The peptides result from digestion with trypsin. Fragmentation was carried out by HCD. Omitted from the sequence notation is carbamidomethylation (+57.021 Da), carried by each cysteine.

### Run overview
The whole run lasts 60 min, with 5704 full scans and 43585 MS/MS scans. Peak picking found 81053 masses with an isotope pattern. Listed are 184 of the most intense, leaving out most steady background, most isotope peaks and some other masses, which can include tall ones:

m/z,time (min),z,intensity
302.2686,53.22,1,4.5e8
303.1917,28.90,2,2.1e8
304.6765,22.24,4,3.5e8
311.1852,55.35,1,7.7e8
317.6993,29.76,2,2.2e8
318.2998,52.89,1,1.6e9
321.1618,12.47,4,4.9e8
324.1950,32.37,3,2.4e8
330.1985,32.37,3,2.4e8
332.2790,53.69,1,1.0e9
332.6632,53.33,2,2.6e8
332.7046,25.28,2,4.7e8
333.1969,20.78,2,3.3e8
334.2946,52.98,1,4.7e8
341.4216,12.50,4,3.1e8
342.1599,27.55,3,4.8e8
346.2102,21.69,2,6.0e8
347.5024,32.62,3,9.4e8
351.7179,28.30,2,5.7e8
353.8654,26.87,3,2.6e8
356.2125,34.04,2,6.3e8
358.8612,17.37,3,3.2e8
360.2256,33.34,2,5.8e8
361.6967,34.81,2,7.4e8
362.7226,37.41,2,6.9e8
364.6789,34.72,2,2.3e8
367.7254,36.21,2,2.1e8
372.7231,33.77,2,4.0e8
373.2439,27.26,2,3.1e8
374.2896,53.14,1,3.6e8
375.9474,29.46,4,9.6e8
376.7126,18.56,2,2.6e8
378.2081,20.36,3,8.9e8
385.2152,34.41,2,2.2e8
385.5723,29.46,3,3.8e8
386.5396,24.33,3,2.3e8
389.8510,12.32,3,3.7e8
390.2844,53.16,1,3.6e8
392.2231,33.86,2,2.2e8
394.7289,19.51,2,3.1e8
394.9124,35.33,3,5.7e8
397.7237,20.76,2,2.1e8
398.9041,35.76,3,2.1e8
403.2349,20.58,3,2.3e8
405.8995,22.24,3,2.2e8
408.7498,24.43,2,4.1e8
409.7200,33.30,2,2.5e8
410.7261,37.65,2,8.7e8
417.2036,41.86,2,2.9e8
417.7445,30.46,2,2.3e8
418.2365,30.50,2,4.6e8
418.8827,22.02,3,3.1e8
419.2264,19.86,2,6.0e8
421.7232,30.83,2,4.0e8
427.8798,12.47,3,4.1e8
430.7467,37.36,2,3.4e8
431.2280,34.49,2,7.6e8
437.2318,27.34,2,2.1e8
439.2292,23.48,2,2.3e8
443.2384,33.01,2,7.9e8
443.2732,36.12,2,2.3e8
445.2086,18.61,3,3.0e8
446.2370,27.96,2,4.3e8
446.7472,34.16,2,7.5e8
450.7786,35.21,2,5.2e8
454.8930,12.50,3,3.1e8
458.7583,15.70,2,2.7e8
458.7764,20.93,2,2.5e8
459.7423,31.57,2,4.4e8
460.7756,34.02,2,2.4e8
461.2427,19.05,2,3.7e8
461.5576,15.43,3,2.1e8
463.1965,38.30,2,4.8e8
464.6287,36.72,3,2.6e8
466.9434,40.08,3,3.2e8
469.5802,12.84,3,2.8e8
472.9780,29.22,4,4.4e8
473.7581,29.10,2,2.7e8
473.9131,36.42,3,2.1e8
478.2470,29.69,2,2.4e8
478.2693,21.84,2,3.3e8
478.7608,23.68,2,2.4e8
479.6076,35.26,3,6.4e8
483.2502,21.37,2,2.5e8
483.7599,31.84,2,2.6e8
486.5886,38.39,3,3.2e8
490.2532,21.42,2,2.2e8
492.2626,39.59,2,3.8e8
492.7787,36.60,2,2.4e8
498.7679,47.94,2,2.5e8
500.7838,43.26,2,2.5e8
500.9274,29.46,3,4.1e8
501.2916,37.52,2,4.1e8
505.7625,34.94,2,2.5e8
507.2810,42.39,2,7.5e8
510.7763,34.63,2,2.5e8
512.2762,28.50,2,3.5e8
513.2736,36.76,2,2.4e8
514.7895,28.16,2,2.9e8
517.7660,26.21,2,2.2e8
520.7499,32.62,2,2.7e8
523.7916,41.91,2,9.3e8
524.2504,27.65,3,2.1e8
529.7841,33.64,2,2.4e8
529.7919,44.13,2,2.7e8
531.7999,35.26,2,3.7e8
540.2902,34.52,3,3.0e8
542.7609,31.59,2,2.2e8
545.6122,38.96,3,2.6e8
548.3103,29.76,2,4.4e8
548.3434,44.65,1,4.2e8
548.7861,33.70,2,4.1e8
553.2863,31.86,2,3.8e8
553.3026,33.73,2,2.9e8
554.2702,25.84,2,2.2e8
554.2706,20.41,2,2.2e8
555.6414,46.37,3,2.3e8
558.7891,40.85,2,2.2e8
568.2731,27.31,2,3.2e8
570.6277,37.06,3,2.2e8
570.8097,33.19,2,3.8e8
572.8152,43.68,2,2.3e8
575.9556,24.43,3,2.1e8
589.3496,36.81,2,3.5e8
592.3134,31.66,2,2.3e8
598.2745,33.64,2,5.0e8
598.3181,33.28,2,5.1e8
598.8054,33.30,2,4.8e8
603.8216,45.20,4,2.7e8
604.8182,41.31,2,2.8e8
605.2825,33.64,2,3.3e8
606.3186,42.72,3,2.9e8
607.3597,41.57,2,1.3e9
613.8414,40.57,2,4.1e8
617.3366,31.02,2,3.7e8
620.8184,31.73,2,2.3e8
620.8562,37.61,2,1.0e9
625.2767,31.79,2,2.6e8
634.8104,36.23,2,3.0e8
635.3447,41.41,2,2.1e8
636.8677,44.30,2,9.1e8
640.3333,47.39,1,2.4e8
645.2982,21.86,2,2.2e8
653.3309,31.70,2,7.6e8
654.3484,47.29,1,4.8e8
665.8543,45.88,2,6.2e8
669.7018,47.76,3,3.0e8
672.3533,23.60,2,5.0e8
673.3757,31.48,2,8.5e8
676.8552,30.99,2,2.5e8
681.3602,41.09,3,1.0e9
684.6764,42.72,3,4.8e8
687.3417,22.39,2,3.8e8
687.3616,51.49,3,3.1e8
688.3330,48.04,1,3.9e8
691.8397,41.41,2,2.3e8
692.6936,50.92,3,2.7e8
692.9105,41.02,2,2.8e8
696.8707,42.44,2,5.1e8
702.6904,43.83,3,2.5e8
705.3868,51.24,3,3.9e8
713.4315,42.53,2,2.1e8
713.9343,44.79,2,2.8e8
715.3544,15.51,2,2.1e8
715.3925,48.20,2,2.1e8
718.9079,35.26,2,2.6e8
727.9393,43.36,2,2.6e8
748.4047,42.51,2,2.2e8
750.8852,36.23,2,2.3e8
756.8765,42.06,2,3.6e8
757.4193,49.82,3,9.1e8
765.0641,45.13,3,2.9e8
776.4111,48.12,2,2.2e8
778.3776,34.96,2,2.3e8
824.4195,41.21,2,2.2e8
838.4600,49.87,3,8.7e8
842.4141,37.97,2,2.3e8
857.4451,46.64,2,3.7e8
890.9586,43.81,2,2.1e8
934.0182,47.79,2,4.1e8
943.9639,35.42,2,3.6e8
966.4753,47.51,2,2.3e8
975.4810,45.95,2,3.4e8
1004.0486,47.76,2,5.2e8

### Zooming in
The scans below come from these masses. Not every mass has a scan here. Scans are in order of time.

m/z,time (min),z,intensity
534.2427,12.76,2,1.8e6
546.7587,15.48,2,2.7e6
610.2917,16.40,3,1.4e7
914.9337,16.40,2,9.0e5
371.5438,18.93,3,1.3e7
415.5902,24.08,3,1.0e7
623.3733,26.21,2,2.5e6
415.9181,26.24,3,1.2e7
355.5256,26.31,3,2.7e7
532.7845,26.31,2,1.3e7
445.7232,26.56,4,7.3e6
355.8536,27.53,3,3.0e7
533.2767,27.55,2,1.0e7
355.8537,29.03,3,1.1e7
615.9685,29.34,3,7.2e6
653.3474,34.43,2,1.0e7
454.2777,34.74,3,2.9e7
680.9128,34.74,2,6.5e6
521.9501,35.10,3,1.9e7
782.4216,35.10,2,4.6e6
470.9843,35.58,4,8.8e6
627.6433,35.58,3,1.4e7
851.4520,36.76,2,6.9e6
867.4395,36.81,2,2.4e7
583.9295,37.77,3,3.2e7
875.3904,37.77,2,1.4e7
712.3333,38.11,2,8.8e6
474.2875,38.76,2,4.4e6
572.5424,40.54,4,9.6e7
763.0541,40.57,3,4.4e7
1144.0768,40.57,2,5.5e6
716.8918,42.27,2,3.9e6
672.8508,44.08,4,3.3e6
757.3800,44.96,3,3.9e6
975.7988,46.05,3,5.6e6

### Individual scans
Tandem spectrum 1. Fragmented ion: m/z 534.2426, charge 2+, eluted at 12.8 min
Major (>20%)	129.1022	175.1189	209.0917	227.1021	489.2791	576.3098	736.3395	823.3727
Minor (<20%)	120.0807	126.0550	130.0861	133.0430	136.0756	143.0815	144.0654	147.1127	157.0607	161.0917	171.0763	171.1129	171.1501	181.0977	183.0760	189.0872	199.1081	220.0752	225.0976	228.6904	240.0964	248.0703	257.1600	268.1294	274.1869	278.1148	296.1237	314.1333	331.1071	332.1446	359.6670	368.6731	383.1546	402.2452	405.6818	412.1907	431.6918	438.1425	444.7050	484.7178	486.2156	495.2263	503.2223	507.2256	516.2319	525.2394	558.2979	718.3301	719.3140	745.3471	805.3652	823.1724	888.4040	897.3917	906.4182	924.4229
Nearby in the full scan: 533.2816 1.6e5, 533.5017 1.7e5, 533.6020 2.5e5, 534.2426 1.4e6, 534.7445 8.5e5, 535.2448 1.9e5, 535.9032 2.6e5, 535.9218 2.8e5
Suggested sequence: (ac)-TTSCSSQVR
Confidence in the match: 99%
Annotation: y(6) = 736.3395, y(5) = 576.3098, y(7) = 823.3727, b(2)-H2O = 227.1021, y(4) = 489.2791, y(1) = 175.1189, imm C(cam) = 133.0430, int. TS-CO = 161.0917, y(2) = 274.1869, b(3)-H2O = 314.1333, y(6)(2+) = 368.6731, y(8) = 924.4229, int. TS = 189.0872, b(1) = 144.0654, int. SC = 248.0703, y(3) = 402.2452, y(7)-H2O = 805.3652, b(3) = 332.1446, int. TS-H2O = 171.0763, y(7)(2+) = 412.1907, precursor-H2O(2+) = 525.2394, y(6)-NH3 = 719.3140, y(6)-H2O = 718.3301, y(6)-H2O(2+) = 359.6670, int. SC-CO = 220.0752, y(5)-H2O = 558.2979, y(2)-NH3 = 257.1600

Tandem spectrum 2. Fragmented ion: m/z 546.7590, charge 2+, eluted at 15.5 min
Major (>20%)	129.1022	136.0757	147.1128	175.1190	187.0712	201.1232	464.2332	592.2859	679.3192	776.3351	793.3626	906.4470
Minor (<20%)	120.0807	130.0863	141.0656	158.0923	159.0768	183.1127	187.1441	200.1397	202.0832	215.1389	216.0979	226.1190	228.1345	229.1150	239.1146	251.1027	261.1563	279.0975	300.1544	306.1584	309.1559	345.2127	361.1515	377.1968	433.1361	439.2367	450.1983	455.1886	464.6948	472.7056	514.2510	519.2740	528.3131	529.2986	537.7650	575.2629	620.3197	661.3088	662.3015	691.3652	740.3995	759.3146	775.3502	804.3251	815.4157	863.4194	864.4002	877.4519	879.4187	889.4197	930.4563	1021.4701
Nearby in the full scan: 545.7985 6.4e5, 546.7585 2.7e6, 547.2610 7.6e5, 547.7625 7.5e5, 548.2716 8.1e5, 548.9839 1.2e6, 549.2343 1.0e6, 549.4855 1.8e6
Suggested sequence: ADLNSQSAMR
Confidence in the match: 99%
Annotation: y(7) = 793.3626, y(6) = 679.3192, y(4) = 464.2332, y(1) = 175.1190, y(5) = 592.2859, y(7)-NH3 = 776.3351, b(2) = 187.0712, y(8) = 906.4470, int. LN = 228.1345, a(2) = 159.0768, y(8)-NH3 = 889.4197, y(3) = 377.1968, y(7)-H2O = 775.3502, b(3) = 300.1544, y(2) = 306.1584, int. LN-CO = 200.1397, y(1)-NH3 = 158.0923, y(5)-NH3 = 575.2629, y(9) = 1021.4701, y(6)-H2O = 661.3088, int. NS = 202.0832, int. SQ = 216.0979

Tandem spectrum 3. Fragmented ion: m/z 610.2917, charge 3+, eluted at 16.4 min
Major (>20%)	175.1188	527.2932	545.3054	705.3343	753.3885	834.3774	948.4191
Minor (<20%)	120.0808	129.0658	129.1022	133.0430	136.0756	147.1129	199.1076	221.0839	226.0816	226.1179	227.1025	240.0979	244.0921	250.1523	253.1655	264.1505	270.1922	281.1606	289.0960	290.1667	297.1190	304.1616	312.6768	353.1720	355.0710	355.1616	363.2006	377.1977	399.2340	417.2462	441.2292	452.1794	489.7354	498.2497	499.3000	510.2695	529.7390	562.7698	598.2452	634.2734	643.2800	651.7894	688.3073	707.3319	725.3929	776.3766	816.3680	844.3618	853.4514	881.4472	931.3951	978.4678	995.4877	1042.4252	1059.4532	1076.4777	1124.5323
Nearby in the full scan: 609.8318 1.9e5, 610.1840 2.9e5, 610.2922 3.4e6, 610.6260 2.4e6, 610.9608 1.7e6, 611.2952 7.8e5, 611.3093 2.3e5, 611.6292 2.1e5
Suggested sequence: LREQPEQNECQLER
Confidence in the match: 99%
Annotation: b(4) = 527.2932, y(5) = 705.3343, b(6) = 753.3885, y(7) = 948.4191, y(6) = 834.3774, y(1) = 175.1188, y(4) = 545.3054, y(3) = 417.2462, y(2) = 304.1616, b(7) = 881.4472, y(8) = 1076.4777, y(8)-NH3 = 1059.4532, a(4) = 499.3000, int. PE = 227.1025, a(6) = 725.3929, b(6)(2+) = 377.1977, b(3) = 399.2340, y(6)-H2O = 816.3680, int. PE-CO = 199.1076, b(5)(2+) = 312.6768, y(7)-NH3 = 931.3951, b(8) = 995.4877, b(4)(2+) = 264.1505, b(2)-NH3 = 253.1655, int. EQP = 355.1616, b(2) = 270.1922, b(9)(2+) = 562.7698, int. NE-H2O = 226.0816, b(7)(2+) = 441.2292, y(10)-NH3(2+) = 643.2800, b(9) = 1124.5323, imm C(cam) = 133.0430, y(10)(2+) = 651.7894, b(4)-NH3 = 510.2695, b(10)-NH3(2+) = 634.2734, b(8)(2+) = 498.2497, y(8)-H2O(2+) = 529.7390, a(7) = 853.4514, int. QP = 226.1179, b(8)-NH3(2+) = 489.7354, y(5)-NH3 = 688.3073, int. NE = 244.0921, int. PEQNE = 598.2452, int. CQ = 289.0960, y(5)(2+) = 353.1720, b(8)-NH3 = 978.4678

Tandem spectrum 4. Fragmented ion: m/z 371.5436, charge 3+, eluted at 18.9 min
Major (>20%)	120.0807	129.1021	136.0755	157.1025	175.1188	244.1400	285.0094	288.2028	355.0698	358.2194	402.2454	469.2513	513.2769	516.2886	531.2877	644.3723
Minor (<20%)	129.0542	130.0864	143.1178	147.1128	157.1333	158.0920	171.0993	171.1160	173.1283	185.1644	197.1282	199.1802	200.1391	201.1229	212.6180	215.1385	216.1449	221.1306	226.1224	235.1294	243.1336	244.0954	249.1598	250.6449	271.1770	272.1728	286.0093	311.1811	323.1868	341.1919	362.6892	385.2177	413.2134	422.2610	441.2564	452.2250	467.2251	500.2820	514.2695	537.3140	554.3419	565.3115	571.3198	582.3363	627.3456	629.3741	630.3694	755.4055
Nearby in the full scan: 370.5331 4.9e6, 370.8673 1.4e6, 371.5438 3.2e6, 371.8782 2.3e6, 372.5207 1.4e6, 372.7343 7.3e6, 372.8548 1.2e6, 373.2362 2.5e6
Suggested sequence: RSPQLENLR
Confidence in the match: 99%
Annotation: y(4) = 531.2877, b(4) = 469.2513, y(1) = 175.1188, y(5) = 644.3723, y(3) = 402.2454, b(2) = 244.1400, y(4)-H2O = 513.2769, y(2) = 288.2028, a(4) = 441.2564, b(5)-NH3 = 565.3115, b(5) = 582.3363, a(5) = 554.3419, y(3)-NH3 = 385.2177, y(1)-NH3 = 158.0920, y(2)-NH3 = 271.1770, y(6)-NH3 = 755.4055, b(4)(2+) = 235.1294, b(3)(2+) = 171.0993, b(4)-H2O(2+) = 226.1224, int. LE-CO = 215.1385, a(2) = 216.1449, int. LE = 243.1336, b(4)-NH3 = 452.2250, b(3) = 341.1919, y(5)-NH3 = 627.3456, b(7)(2+) = 413.2134

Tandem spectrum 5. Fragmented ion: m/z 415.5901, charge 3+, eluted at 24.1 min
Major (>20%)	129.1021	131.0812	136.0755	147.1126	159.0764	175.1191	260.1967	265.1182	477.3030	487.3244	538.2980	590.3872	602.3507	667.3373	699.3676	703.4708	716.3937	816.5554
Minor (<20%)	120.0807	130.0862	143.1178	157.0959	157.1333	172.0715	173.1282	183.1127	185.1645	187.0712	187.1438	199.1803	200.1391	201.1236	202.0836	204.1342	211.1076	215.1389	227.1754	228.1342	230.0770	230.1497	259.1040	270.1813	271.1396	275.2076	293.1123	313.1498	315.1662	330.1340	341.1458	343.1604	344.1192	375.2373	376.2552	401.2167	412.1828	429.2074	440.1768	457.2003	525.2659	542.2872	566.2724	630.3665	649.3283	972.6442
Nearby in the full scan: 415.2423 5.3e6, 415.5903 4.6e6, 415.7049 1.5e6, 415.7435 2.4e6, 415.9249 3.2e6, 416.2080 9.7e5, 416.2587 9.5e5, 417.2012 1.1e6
Suggested sequence: ASNGVIIITTKK
Confidence in the match: 70%
Competing matches: ASNGVILITTKK, 25%
These differ only by I and L, which have the same mass.
Annotation (top candidate): y(1)-H2O = 129.1021, y(5) = 590.3872, y(7) = 816.5554, y(4) = 477.3030, y(1) = 147.1126, y(6) = 703.4708, a(2) = 131.0812, b(2) = 159.0764, int. NGV = 271.1396, y(1)-NH3 = 130.0862, b(5) = 429.2074, y(4)-H2O(2+) = 230.1497, int. SNG = 259.1040, y(2) = 275.2076, y(3) = 376.2552, b(5)-NH3 = 412.1828, b(6)-NH3 = 525.2659, int. GVI = 270.1813, b(6) = 542.2872, a(5) = 401.2167, y(9) = 972.6442

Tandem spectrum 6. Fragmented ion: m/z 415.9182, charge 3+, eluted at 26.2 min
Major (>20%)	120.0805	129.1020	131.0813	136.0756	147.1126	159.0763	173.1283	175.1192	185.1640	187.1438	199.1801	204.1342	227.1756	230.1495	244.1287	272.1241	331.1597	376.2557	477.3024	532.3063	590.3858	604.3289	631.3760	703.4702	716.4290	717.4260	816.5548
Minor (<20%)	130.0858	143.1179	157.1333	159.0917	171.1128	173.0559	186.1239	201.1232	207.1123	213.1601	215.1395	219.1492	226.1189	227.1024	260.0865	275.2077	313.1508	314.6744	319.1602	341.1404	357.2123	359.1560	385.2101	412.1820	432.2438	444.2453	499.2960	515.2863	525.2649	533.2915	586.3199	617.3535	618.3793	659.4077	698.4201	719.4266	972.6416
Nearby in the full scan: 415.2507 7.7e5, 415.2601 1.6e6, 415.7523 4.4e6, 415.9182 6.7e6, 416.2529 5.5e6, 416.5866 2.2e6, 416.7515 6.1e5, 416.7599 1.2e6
Suggested sequence: ASN(deam)GVIIITTKK
Confidence in the match: 85%
Competing matches: ASN(deam)GVILITTKK, 10%
These differ only by I and L, which have the same mass.
Annotation (top candidate): y(1)-H2O = 129.1020, y(5) = 590.3858, y(6) = 703.4702, y(7) = 816.5548, y(4) = 477.3024, a(2) = 131.0813, int. N(deam)GV = 272.1241, y(1) = 147.1126, b(2) = 159.0763, y(4)-H2O(2+) = 230.1495, y(3) = 376.2557, y(1)-NH3 = 130.0858, y(2) = 275.2077, int. N(deam)GVI = 385.2101, int. SN(deam)GV = 359.1560, int. SN(deam)G = 260.0865, b(5)-H2O = 412.1820, y(9) = 972.6416, b(6)-H2O = 525.2649

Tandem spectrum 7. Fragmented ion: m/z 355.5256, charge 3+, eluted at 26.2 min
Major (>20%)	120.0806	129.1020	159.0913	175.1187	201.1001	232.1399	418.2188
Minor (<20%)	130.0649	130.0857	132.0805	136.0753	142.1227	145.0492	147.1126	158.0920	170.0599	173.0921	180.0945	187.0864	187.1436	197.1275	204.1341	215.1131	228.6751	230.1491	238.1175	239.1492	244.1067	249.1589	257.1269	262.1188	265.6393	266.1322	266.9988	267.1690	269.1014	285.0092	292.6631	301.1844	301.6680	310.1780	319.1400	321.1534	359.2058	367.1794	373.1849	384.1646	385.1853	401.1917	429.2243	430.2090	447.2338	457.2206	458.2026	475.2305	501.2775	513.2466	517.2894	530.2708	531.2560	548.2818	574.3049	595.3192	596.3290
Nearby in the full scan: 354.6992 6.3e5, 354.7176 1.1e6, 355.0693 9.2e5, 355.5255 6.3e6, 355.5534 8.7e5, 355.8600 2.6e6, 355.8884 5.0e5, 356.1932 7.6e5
Suggested sequence: TKFNGVWGR
Confidence in the match: 99%
Annotation: y(3) = 418.2188, imm F = 120.0806, imm W = 159.0913, y(3)-NH3(2+) = 201.1001, y(1) = 175.1187, y(2) = 232.1399, b(5) = 548.2818, int. FNG = 319.1400, y(3)-NH3 = 401.1917, b(5)-NH3 = 531.2560, b(5)-NH3(2+) = 266.1322, y(1)-NH3 = 158.0920, b(5)-H2O = 530.2708, b(5)-H2O(2+) = 265.6393, y(4) = 517.2894, y(2)-NH3 = 215.1131, int. FN = 262.1188, b(2) = 230.1491, y(5) = 574.3049, int. KFNG = 447.2338, b(3)-H2O = 359.2058, int. WG = 244.1067, int. NGVW = 457.2206

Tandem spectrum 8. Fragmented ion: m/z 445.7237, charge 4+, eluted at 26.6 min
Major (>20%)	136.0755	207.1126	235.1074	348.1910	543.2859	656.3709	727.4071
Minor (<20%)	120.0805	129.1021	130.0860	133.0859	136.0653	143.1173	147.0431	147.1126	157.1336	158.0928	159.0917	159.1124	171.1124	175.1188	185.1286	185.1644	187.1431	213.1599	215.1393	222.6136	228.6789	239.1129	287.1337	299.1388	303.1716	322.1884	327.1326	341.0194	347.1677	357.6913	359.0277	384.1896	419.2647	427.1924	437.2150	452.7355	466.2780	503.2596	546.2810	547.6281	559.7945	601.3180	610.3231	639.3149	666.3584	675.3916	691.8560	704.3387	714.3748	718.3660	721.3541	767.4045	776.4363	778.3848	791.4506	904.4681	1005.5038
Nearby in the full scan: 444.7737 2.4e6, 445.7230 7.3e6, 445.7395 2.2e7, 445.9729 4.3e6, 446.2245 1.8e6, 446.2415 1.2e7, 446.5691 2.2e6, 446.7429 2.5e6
Suggested sequence: YYAYTLTHTAEYRK
Confidence in the match: 99%
Annotation: imm Y = 136.0755, a(2) = 299.1388, y(6) = 767.4045, y(10)(2+) = 610.3231, y(1) = 147.1126, y(7) = 904.4681, y(8)(2+) = 503.2596, y(1)-H2O = 129.1021, y(7)(2+) = 452.7355, y(10)-H2O(2+) = 601.3180, y(5) = 666.3584, b(2) = 327.1326, y(9)(2+) = 559.7945, y(8) = 1005.5038, y(1)-NH3 = 130.0860, y(11)(2+) = 691.8560, y(3) = 466.2780, y(12)-H2O(2+) = 718.3660

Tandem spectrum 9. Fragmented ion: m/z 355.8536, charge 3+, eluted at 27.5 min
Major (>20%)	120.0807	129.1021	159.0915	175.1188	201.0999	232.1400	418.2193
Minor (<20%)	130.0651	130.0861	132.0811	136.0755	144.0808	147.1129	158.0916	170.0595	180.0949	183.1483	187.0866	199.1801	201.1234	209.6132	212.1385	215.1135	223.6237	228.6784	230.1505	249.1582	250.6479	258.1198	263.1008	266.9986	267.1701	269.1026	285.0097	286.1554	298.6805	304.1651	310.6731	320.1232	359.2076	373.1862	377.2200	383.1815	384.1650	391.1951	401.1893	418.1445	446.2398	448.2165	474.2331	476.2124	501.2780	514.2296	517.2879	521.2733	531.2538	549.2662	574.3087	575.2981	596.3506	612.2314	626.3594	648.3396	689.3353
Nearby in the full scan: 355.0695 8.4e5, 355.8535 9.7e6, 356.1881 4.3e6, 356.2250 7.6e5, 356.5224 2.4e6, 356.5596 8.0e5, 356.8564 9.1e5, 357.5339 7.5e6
Compared with scan 7, this peptide measures about 0.98 Da heavier. Recurring here: scan 7's b(2), y(1), y(2), y(3), y(4) and y(5). Shifted by that mass: scan 7's b(5) to 549.2662.
Suggested sequence: TKFN(deam)GVWGR
Confidence in the match: 98%
Annotation: y(3) = 418.2193, y(3)-NH3(2+) = 201.0999, imm W = 159.0915, y(2) = 232.1400, imm F = 120.0807, y(1) = 175.1188, b(5) = 549.2662, y(3)-NH3 = 401.1893, y(5) = 574.3087, b(2) = 230.1505, int. KFN(deam) = 391.1951, b(3) = 377.2200, y(2)-NH3 = 215.1135, y(1)-NH3 = 158.0916, y(6) = 689.3353, y(4) = 517.2879, b(4)-H2O = 474.2331, int. FN(deam)G = 320.1232, y(3)(2+) = 209.6132, b(3)-H2O = 359.2076, b(5)-H2O = 531.2538, int. KFN(deam)G = 448.2165, b(2)-H2O = 212.1385, b(6) = 648.3396, int. VW = 286.1554, int. FN(deam) = 263.1008, a(5) = 521.2733

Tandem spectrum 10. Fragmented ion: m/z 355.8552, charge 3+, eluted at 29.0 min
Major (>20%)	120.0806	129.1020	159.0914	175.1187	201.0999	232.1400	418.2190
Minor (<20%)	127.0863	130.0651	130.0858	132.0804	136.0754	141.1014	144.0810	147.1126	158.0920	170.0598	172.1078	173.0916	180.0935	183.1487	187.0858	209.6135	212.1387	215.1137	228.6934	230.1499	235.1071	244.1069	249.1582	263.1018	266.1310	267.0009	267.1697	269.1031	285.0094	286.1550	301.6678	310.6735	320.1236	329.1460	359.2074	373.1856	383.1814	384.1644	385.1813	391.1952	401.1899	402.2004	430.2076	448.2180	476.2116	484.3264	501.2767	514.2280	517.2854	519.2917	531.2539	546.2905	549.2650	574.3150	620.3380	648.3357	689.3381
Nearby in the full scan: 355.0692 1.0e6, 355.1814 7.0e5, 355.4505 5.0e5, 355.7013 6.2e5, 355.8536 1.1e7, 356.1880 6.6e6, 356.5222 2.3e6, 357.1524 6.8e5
Same precursor as scan 9, but 2 min later. Shared peaks include that scan's b(6), y(1), y(2), y(3), y(3)(2+), y(4), y(5) and y(6).
Suggested sequence: TKFN(deam)GVWGR
Confidence in the match: 98%
Annotation: y(3) = 418.2190, y(3)-NH3(2+) = 201.0999, imm W = 159.0914, y(2) = 232.1400, imm F = 120.0806, y(1) = 175.1187, b(5) = 549.2650, y(3)-NH3 = 401.1899, int. FN(deam)G = 320.1236, b(2) = 230.1499, y(1)-NH3 = 158.0920, y(2)-NH3 = 215.1137, int. KFN(deam)G = 448.2180, int. FN(deam) = 263.1018, int. KFN(deam) = 391.1952, b(5)-H2O = 531.2539, y(3)(2+) = 209.6135, y(5) = 574.3150, b(6) = 648.3357, b(2)-H2O = 212.1387, int. VW = 286.1550, a(6) = 620.3380, b(3)-H2O = 359.2074, y(6) = 689.3381, y(4) = 517.2854, int. WG = 244.1069, b(5)-H2O(2+) = 266.1310, int. FN(deam)-CO = 235.1071

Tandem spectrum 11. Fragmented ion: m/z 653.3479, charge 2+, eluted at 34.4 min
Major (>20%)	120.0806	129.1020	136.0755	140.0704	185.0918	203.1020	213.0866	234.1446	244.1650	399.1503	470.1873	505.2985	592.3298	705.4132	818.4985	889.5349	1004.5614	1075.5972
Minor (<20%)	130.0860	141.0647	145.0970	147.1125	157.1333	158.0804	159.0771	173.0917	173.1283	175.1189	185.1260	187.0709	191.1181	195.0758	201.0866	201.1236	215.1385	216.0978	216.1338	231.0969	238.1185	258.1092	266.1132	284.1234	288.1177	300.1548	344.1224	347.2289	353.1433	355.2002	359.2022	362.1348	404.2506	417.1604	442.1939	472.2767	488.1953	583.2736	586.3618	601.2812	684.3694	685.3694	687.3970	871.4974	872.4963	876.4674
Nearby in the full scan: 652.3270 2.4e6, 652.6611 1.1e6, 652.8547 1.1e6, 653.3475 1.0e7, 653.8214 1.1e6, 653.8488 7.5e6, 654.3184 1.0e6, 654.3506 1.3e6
Suggested sequence: ETADALISTGLSK
Confidence in the match: 99%
Annotation: y(7) = 705.4132, y(6) = 592.3298, b(4)-H2O = 399.1503, y(8) = 818.4985, b(5)-H2O = 470.1873, y(11) = 1075.5972, b(2)-H2O = 213.0866, y(1)-H2O = 129.1020, y(10) = 1004.5614, y(9) = 889.5349, y(2) = 234.1446, y(5) = 505.2985, a(2) = 203.1020, y(4) = 404.2506, y(1) = 147.1125, int. AD = 187.0709, b(2) = 231.0969, int. ADA = 258.1092, b(3)-H2O = 284.1234, b(6)-H2O = 583.2736, int. TA = 173.0917, int. TAD = 288.1177, int. TG = 159.0771, y(1)-NH3 = 130.0860, y(7)-H2O = 687.3970, y(3) = 347.2289, int. IS = 201.1236, b(5) = 488.1953, b(4) = 417.1604, y(2)-H2O = 216.1338, int. TA-CO = 145.0970, int. DAL = 300.1548, int. IS-CO = 173.1283, int. TG-H2O = 141.0647, b(6) = 601.2812

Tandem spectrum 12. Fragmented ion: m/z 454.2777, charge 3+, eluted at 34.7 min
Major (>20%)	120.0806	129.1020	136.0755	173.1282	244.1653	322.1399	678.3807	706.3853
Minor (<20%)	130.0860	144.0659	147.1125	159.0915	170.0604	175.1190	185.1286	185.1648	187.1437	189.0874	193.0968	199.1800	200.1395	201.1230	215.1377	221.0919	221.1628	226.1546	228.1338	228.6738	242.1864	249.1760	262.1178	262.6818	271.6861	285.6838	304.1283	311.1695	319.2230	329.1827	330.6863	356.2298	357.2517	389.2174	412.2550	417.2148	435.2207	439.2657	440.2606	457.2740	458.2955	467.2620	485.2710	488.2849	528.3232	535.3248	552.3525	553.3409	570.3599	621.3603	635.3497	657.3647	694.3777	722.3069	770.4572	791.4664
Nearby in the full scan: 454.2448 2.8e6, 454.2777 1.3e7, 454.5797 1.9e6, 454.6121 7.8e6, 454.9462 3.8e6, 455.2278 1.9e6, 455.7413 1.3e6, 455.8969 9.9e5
Suggested sequence: LKNLTIGYTLPK
Confidence in the match: 95%
Annotation: y(2) = 244.1653, y(6) = 678.3807, imm Y = 136.0755, y(1)-H2O = 129.1020, int. GYT = 322.1399, int. GY-CO = 193.0968, y(1) = 147.1125, y(4) = 458.2955, b(5) = 570.3599, b(5)-H2O = 552.3525, int. LT-CO = 187.1437, int. GYT-H2O = 304.1283, b(4)-H2O(2+) = 226.1546, int. NL = 228.1338, int. KNLT = 457.2740, y(7) = 791.4664, y(3) = 357.2517, int. NL-CO = 200.1395, y(5) = 621.3603, y(1)-NH3 = 130.0860, int. NLT-H2O = 311.1695, b(3) = 356.2298, int. LT = 215.1377, b(2) = 242.1864, int. GY = 221.0919, y(6)-H2O(2+) = 330.6863, b(5)(2+) = 285.6838, int. TIGY = 435.2207, int. NLT = 329.1827

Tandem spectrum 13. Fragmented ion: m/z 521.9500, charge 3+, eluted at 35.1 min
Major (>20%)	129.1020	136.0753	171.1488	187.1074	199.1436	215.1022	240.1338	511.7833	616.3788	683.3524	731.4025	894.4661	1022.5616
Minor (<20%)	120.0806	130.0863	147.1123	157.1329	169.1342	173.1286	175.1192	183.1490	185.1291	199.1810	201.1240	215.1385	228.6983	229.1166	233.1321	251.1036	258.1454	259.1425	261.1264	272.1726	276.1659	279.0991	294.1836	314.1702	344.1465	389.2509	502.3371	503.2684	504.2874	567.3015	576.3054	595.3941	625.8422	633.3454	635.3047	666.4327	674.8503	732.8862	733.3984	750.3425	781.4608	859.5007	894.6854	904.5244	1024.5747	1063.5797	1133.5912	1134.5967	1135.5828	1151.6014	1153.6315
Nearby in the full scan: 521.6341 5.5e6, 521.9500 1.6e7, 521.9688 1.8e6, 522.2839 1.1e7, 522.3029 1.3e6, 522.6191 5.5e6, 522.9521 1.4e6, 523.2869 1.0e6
Suggested sequence: VVDVEKYDNLLTR
Confidence in the match: 99%
Annotation: a(2) = 171.1488, y(7) = 894.4661, int. VD-CO = 187.1074, y(11)(2+) = 683.3524, int. EK-H2O = 240.1338, y(6) = 731.4025, y(8)(2+) = 511.7833, b(2) = 199.1436, int. VD = 215.1022, y(8) = 1022.5616, y(5) = 616.3788, imm Y = 136.0753, y(3) = 389.2509, y(1) = 175.1192, y(9) = 1151.6014, y(9)-H2O(2+) = 567.3015, y(2) = 276.1659, y(10)(2+) = 625.8422, y(9)(2+) = 576.3054, b(3) = 314.1702, y(12)(2+) = 732.8862, int. VE-CO = 201.1240, int. EK = 258.1454, int. DVE = 344.1465, y(4) = 502.3371, int. YD = 279.0991, y(9)-H2O isotope = 1134.5967, y(2)-NH3 = 259.1425, y(9)-H2O = 1133.5912, y(8)-NH3(2+) = 503.2684, int. VE = 229.1166, int. YD-CO = 251.1036, int. LT = 215.1385

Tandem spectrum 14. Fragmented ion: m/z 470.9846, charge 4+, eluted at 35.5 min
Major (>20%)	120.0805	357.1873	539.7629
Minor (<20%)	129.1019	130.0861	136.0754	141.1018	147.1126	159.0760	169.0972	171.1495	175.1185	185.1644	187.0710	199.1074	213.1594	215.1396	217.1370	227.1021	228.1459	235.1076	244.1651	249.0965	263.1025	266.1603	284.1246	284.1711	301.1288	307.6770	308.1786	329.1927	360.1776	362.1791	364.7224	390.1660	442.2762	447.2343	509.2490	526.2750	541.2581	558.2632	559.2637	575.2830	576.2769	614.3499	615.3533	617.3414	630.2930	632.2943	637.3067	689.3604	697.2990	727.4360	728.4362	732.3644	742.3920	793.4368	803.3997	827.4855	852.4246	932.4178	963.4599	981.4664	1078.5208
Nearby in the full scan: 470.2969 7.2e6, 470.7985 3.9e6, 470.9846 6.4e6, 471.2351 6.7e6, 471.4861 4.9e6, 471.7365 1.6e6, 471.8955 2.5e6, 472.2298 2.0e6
Suggested sequence: RAEIFDAPEYIEYHK
Confidence in the match: 99%
Annotation: imm F = 120.0805, b(3) = 357.1873, y(8)(2+) = 539.7629, imm Y = 136.0754, y(6) = 852.4246, int. PE = 227.1021, b(6) = 732.3644, int. PE-CO = 199.1074, y(2) = 284.1711, y(7) = 981.4664, int. FD = 263.1025, y(1)-H2O = 129.1019, y(4) = 576.2769, a(3) = 329.1927, int. DA-CO = 159.0760, y(1) = 147.1126, y(5) = 689.3604, y(8) = 1078.5208, y(3) = 447.2343, int. PEY = 390.1660, b(2) = 228.1459, y(2)-H2O = 266.1603, y(1)-NH3 = 130.0861, b(5) = 617.3414, int. FD-CO = 235.1076, y(4)-H2O = 558.2632, int. YH = 301.1288, int. DAP = 284.1246, y(7)-H2O = 963.4599, int. AP = 169.0972, int. AP-CO = 141.1018, b(7) = 803.3997, y(8)(3+) = 360.1776, y(9)(2+) = 575.2830, int. PEYIE = 632.2943, int. DA = 187.0710

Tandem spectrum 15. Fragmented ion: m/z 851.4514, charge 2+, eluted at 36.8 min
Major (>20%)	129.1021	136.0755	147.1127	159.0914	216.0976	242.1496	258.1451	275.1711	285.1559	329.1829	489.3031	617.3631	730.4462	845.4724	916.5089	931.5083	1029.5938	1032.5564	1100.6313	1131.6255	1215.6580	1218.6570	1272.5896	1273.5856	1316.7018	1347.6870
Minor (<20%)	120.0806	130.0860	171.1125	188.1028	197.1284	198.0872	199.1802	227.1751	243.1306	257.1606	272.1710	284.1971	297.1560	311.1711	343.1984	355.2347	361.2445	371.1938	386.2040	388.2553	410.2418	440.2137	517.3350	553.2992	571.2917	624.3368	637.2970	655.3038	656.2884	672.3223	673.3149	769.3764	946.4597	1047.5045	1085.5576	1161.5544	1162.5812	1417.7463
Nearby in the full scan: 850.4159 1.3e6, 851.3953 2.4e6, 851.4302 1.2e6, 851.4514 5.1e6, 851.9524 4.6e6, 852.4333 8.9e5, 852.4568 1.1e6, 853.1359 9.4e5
Suggested sequence: LGNTTDALADIQTIQK
Confidence in the match: 99%
Annotation: y(8) = 916.5089, y(11) = 1215.6580, y(9) = 1029.5938, y(7) = 845.4724, y(12) = 1316.7018, y(10) = 1100.6313, y(1)-H2O = 129.1021, y(4) = 489.3031, b(3) = 285.1559, y(6) = 730.4462, y(1) = 147.1127, y(5) = 617.3631, y(2) = 275.1711, y(2)-NH3 = 258.1451, b(7)-NH3 = 656.2884, int. DALA = 371.1938, b(2) = 171.1125, a(3) = 257.1606, y(3) = 388.2553, b(4) = 386.2040, int. IQT = 343.1984, y(1)-NH3 = 130.0860, y(13) = 1417.7463, b(7) = 673.3149, b(7)-H2O = 655.3038, b(8)-NH3 = 769.3764

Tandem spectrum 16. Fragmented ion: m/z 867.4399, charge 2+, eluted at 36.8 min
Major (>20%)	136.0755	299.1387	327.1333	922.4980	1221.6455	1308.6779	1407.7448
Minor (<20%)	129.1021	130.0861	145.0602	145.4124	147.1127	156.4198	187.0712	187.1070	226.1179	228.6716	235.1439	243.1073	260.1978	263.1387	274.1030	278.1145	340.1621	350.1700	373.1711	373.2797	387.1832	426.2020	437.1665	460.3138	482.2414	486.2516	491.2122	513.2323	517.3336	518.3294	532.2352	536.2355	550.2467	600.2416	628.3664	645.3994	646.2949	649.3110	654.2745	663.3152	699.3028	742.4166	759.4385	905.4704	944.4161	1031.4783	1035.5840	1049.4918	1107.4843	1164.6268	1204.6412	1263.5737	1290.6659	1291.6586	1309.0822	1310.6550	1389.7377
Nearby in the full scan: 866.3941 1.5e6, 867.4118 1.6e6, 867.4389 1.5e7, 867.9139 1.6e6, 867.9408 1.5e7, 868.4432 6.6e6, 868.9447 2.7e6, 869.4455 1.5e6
Suggested sequence: YYVSGEIYNQGSLIK
Confidence in the match: 99%
Annotation: a(2) = 299.1387, imm Y = 136.0755, b(2) = 327.1333, y(12) = 1308.6779, y(8) = 922.4980, y(13) = 1407.7448, y(11) = 1221.6455, y(9) = 1035.5840, y(7) = 759.4385, y(5) = 517.3336, y(1) = 147.1127, y(6) = 645.3994, int. SGE = 274.1030, int. YV-CO = 235.1439, b(3) = 426.2020, int. VS = 187.1070, y(10) = 1164.6268, y(12)-NH3 = 1291.6586, int. VSGE = 373.1711, y(1)-H2O = 129.1021, y(2) = 260.1978, y(4) = 460.3138, y(12)-H2O = 1290.6659, b(6) = 699.3028, y(3) = 373.2797, int. YV = 263.1387, y(13)-H2O = 1389.7377, y(6)-NH3 = 628.3664, y(1)-NH3 = 130.0861, y(8)-NH3 = 905.4704, int. YVS = 350.1700, int. GE = 187.0712, b(4) = 513.2323, y(7)-NH3 = 742.4166, int. SG = 145.0602, int. NQ = 243.1073, int. YN = 278.1145

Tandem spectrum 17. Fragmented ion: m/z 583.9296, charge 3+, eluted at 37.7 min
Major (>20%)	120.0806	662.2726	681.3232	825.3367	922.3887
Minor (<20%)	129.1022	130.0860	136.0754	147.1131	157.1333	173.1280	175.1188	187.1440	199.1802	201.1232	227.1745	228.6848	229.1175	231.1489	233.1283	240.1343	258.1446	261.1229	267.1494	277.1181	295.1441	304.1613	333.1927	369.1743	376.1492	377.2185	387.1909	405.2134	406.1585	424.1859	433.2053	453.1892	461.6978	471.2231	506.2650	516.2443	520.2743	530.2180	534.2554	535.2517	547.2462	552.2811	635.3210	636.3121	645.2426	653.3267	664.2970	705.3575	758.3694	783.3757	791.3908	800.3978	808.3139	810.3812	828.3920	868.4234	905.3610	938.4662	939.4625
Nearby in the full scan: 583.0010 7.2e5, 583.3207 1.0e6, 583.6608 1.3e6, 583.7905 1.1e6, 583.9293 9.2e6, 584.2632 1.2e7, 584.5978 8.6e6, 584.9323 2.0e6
Suggested sequence: KEEFFFPYDNEER
Confidence in the match: 99%
Annotation: imm F = 120.0806, y(7) = 922.3887, y(6) = 825.3367, y(5) = 662.2726, b(5) = 681.3232, b(6) = 828.3920, y(4) = 547.2462, y(7)(2+) = 461.6978, int. PY-CO = 233.1283, y(1) = 175.1188, b(4) = 534.2554, imm Y = 136.0754, y(2) = 304.1613, a(5) = 653.3267, a(6) = 800.3978, b(2) = 258.1446, int. PYD = 376.1492, b(3) = 387.1909, y(7)-NH3 = 905.3610, int. EFF = 424.1859, int. EEF = 406.1585, int. PY = 261.1229, b(5)-NH3 = 664.2970, b(4)-H2O = 516.2443, int. EF = 277.1181, b(2)-H2O = 240.1343, y(3) = 433.2053, y(5)-NH3 = 645.2426, y(6)-NH3 = 808.3139, b(3)-H2O = 369.1743, int. FF-CO = 267.1494, b(6)-H2O = 810.3812, y(4)-NH3 = 530.2180, int. FF = 295.1441, y(7)-NH3(2+) = 453.1892

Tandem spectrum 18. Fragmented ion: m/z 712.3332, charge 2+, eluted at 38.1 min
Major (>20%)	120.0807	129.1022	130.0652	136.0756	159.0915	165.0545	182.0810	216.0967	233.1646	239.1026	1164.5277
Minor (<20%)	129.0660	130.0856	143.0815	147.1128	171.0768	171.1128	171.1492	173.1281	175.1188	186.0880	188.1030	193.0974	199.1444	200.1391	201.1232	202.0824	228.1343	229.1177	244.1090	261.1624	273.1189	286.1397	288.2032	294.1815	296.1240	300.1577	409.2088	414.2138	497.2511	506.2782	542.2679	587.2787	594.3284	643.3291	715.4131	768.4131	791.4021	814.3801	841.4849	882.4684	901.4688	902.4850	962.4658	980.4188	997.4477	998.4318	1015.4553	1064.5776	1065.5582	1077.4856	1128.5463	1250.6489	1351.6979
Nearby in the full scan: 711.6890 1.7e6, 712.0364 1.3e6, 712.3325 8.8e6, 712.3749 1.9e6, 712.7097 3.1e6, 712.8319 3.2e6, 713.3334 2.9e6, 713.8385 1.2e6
Suggested sequence: LGWGQTGNSNIGGY
Confidence in the match: 50%
Competing matches: IGWGQTGNSNIGGY, 50%
These differ only by I and L, which have the same mass.
Annotation (top candidate): y(1) = 182.0810, imm Y = 136.0756, imm W = 159.0915, y(2) = 239.1026, y(3) = 296.1240, b(10) = 1015.4553, int. NI = 228.1343, b(2) = 171.1128, b(10)-NH3 = 998.4318, b(5) = 542.2679, int. GW = 244.1090, int. NI-CO = 200.1391, y(4) = 409.2088, b(10)-H2O = 997.4477, int. NS = 202.0824, int. TGN = 273.1189, b(4) = 414.2138, int. GQ = 186.0880, b(11) = 1128.5463, b(8) = 814.3801

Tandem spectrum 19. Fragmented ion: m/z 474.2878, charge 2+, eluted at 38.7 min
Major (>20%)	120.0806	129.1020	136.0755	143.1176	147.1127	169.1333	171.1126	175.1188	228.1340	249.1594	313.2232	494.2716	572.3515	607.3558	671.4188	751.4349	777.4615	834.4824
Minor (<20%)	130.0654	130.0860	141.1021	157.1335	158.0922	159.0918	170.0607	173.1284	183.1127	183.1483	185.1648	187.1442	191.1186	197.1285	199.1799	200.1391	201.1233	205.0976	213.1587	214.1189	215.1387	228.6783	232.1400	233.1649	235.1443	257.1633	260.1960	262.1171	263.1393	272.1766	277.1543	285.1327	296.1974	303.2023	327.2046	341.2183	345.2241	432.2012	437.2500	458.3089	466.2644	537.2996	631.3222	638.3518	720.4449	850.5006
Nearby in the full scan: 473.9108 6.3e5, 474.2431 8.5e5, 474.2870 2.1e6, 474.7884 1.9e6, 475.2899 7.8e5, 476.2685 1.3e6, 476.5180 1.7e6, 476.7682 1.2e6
Suggested sequence: LGGLLGYVR
Confidence in the match: 98%
Annotation: y(8) = 834.4824, y(5) = 607.3558, imm Y = 136.0755, y(4) = 494.2716, b(3) = 228.1340, y(1) = 175.1188, y(7) = 777.4615, a(2) = 143.1176, b(2) = 171.1126, a(4) = 313.2232, b(4) = 341.2183, a(3) = 200.1391, y(6) = 720.4449, int. YV = 263.1393, y(2)-NH3 = 257.1633, y(1)-NH3 = 158.0922, y(3) = 437.2500, int. YV-CO = 235.1443

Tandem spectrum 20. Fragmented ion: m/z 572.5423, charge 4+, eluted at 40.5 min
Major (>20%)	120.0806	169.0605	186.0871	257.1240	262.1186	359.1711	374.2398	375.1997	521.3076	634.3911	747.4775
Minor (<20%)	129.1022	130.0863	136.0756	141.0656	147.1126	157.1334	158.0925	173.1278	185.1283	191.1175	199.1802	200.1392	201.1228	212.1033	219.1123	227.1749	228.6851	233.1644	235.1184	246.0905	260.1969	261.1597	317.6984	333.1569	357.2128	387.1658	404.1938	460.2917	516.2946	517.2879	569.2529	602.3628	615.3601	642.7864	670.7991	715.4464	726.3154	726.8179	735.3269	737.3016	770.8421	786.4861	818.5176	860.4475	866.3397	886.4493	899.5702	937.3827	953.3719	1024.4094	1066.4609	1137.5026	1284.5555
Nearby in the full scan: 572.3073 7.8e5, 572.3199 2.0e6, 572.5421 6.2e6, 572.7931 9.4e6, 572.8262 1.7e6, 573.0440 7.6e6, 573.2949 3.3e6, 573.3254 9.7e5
Suggested sequence: ANAFLSPHHYDSEAILFNIK
Confidence in the match: 99%
Annotation: y(5) = 634.3911, y(4) = 521.3076, b(2) = 186.0871, imm F = 120.0806, b(3) = 257.1240, int. LFN = 375.1997, y(3) = 374.2398, int. FN = 262.1186, y(6) = 747.4775, b(2)-NH3 = 169.0605, y(2) = 260.1969, y(1) = 147.1126, int. AF-CO = 191.1175, y(4)(2+) = 261.1597, b(13)(2+) = 735.3269, int. AI-CO = 157.1334, b(13)-NH3(2+) = 726.8179, int. AI = 185.1283, int. AF = 219.1123, b(14)(2+) = 770.8421, int. IL-CO = 199.1802, y(1)-H2O = 129.1022, imm Y = 136.0756, y(7) = 818.5176, b(4) = 404.1938, a(2) = 158.0925, b(4)-NH3 = 387.1658, b(13)-H2O(2+) = 726.3154, int. IL = 227.1749, y(3)-NH3 = 357.2128, b(12)(2+) = 670.7991, int. PHHYDS = 737.3016, y(1)-NH3 = 130.0863, int. NAF = 333.1569, y(5)(2+) = 317.6984, int. LS = 201.1228, int. PH = 235.1184, int. LS-CO = 173.1278

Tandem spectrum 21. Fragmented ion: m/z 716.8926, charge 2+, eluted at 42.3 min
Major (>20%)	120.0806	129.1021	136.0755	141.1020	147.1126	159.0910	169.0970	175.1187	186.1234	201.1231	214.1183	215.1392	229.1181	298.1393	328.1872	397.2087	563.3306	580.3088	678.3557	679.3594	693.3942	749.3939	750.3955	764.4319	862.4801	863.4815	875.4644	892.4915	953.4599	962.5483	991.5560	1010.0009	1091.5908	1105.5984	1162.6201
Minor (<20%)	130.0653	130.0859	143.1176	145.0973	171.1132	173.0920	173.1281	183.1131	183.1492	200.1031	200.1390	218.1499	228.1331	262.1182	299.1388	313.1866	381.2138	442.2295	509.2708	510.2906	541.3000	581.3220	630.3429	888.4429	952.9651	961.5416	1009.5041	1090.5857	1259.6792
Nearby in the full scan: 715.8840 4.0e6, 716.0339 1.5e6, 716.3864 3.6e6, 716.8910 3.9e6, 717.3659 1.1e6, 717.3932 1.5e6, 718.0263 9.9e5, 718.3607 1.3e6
Suggested sequence: DLVNVQALAQYAK
Confidence in the match: 99%
Annotation: a(2) = 201.1231, imm Y = 136.0755, b(2) = 229.1181, y(1)-H2O = 129.1021, y(8) = 892.4915, y(10) = 1105.5984, y(7) = 764.4319, y(5) = 580.3088, y(1) = 147.1126, y(8)-NH3 = 875.4644, y(9) = 991.5560, y(6) = 693.3942, b(3) = 328.1872, b(4) = 442.2295, y(2)-H2O = 200.1390, y(3) = 381.2138, y(4) = 509.2708, y(1)-NH3 = 130.0859, b(5) = 541.3000, int. VNV = 313.1866, y(2) = 218.1499

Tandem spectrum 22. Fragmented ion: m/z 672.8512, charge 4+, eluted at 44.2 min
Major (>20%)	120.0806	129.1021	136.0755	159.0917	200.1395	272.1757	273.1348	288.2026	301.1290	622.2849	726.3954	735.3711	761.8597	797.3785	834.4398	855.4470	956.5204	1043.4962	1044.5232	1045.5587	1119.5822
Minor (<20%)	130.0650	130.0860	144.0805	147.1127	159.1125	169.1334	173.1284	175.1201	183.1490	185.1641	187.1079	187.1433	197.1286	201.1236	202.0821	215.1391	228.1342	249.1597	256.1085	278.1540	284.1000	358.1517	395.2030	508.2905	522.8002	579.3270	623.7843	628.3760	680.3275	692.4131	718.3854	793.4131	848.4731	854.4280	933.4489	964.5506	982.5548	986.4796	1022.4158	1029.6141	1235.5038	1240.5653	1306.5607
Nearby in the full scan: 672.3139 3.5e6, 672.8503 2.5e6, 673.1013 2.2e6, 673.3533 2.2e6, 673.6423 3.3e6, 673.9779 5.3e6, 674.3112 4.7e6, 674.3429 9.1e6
Suggested sequence: GDTIKLPVGTIAYLVNRDDDEDLR
Confidence in the match: 90%
Annotation: imm Y = 136.0755, y(13)(2+) = 797.3785, y(2) = 288.2026, y(12)(2+) = 761.8597, y(1) = 175.1201, y(11)(2+) = 680.3275, b(10) = 982.5548, y(10)(2+) = 623.7843, b(10)-H2O = 964.5506

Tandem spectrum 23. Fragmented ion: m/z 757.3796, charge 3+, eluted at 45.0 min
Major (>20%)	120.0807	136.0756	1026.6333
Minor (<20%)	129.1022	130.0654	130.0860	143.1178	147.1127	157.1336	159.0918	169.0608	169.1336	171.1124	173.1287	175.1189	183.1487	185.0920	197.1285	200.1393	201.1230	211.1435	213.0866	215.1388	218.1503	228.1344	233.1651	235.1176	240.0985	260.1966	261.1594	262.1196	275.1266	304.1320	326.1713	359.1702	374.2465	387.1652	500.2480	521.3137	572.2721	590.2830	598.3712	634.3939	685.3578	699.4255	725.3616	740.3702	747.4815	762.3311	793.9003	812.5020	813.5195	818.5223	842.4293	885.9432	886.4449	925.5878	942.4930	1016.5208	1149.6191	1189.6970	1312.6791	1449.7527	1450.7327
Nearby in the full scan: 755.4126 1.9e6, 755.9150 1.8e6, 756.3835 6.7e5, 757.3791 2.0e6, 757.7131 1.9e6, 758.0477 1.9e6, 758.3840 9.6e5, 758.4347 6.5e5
Relative to scan 20, the neutral mass is about 17.02 Da lighter. Shared peaks include that scan's y(1), y(2), y(3), y(4), y(4)(2+), y(5), y(6) and y(7). Moved by the same mass, divided by the ion's charge: scan 20's b(2) to 169.0608, b(3) to 240.0985, b(4) to 387.1652, b(14)(2+) to 762.3311.
Suggested sequence: AN(-nh3)AFLSPHHYDSEAILFNIK
Confidence in the match: 70%
Competing matches: something else, 30%
Annotation: imm F = 120.0807, imm Y = 136.0756, y(1)-H2O = 129.1022, b(4) = 387.1652, y(1) = 147.1127, y(12)(2+) = 725.3616, b(3) = 240.0985, y(5) = 634.3939, int. LS = 201.1230, y(13)(2+) = 793.9003, y(4) = 521.3137, y(1)-NH3 = 130.0860, y(11) = 1312.6791, y(14)(2+) = 842.4293, y(15)(2+) isotope = 886.4449, int. SP = 185.0920, int. PH = 235.1176, y(16)(2+) = 942.4930, b(2) = 169.0608, y(12) = 1449.7527, a(4) = 359.1702, y(2) = 260.1966, y(15)(2+) = 885.9432, int. NI = 228.1344, y(3) = 374.2465, y(4)(2+) = 261.1594, int. NI-CO = 200.1393, b(14)(2+) = 762.3311, y(7) = 818.5223, int. FN = 262.1196, int. LS-CO = 173.1287, y(10) = 1149.6191, y(6) = 747.4815, b(5) = 500.2480, int. HH = 275.1266

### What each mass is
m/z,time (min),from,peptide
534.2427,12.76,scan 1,(ac)-TTSCSSQVR
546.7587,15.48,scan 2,ADLNSQSAMR
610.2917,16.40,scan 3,LREQPEQNECQLER
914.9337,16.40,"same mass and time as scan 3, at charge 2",LREQPEQNECQLER
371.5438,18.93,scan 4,RSPQLENLR
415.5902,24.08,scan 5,ASNGVIIITTKK (I or L uncertain)
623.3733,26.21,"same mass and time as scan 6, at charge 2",ASN(deam)GVIIITTKK
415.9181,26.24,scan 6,ASN(deam)GVIIITTKK
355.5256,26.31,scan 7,TKFNGVWGR
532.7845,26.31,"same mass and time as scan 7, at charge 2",TKFNGVWGR
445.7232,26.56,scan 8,YYAYTLTHTAEYRK
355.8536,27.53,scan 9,TKFN(deam)GVWGR
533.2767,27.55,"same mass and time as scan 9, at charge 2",TKFN(deam)GVWGR
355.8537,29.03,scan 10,TKFN(deam)GVWGR
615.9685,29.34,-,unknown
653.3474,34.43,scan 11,ETADALISTGLSK
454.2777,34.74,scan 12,LKNLTIGYTLPK
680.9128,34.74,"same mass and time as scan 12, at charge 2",LKNLTIGYTLPK
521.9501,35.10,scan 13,VVDVEKYDNLLTR
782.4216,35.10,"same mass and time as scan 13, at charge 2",VVDVEKYDNLLTR
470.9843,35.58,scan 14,RAEIFDAPEYIEYHK
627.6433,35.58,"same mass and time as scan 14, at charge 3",RAEIFDAPEYIEYHK
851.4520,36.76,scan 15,LGNTTDALADIQTIQK
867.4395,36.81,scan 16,YYVSGEIYNQGSLIK
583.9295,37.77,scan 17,KEEFFFPYDNEER
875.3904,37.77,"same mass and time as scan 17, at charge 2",KEEFFFPYDNEER
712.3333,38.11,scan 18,LGWGQTGNSNIGGY (I or L uncertain)
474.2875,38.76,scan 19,LGGLLGYVR
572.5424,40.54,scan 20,ANAFLSPHHYDSEAILFNIK
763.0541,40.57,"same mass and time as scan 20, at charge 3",ANAFLSPHHYDSEAILFNIK
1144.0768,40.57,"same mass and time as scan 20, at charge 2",ANAFLSPHHYDSEAILFNIK
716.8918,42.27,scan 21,DLVNVQALAQYAK
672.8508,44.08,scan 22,GDTIKLPVGTIAYLVNRDDDEDLR
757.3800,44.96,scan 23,AN(-nh3)AFLSPHHYDSEAILFNIK (uncertain)
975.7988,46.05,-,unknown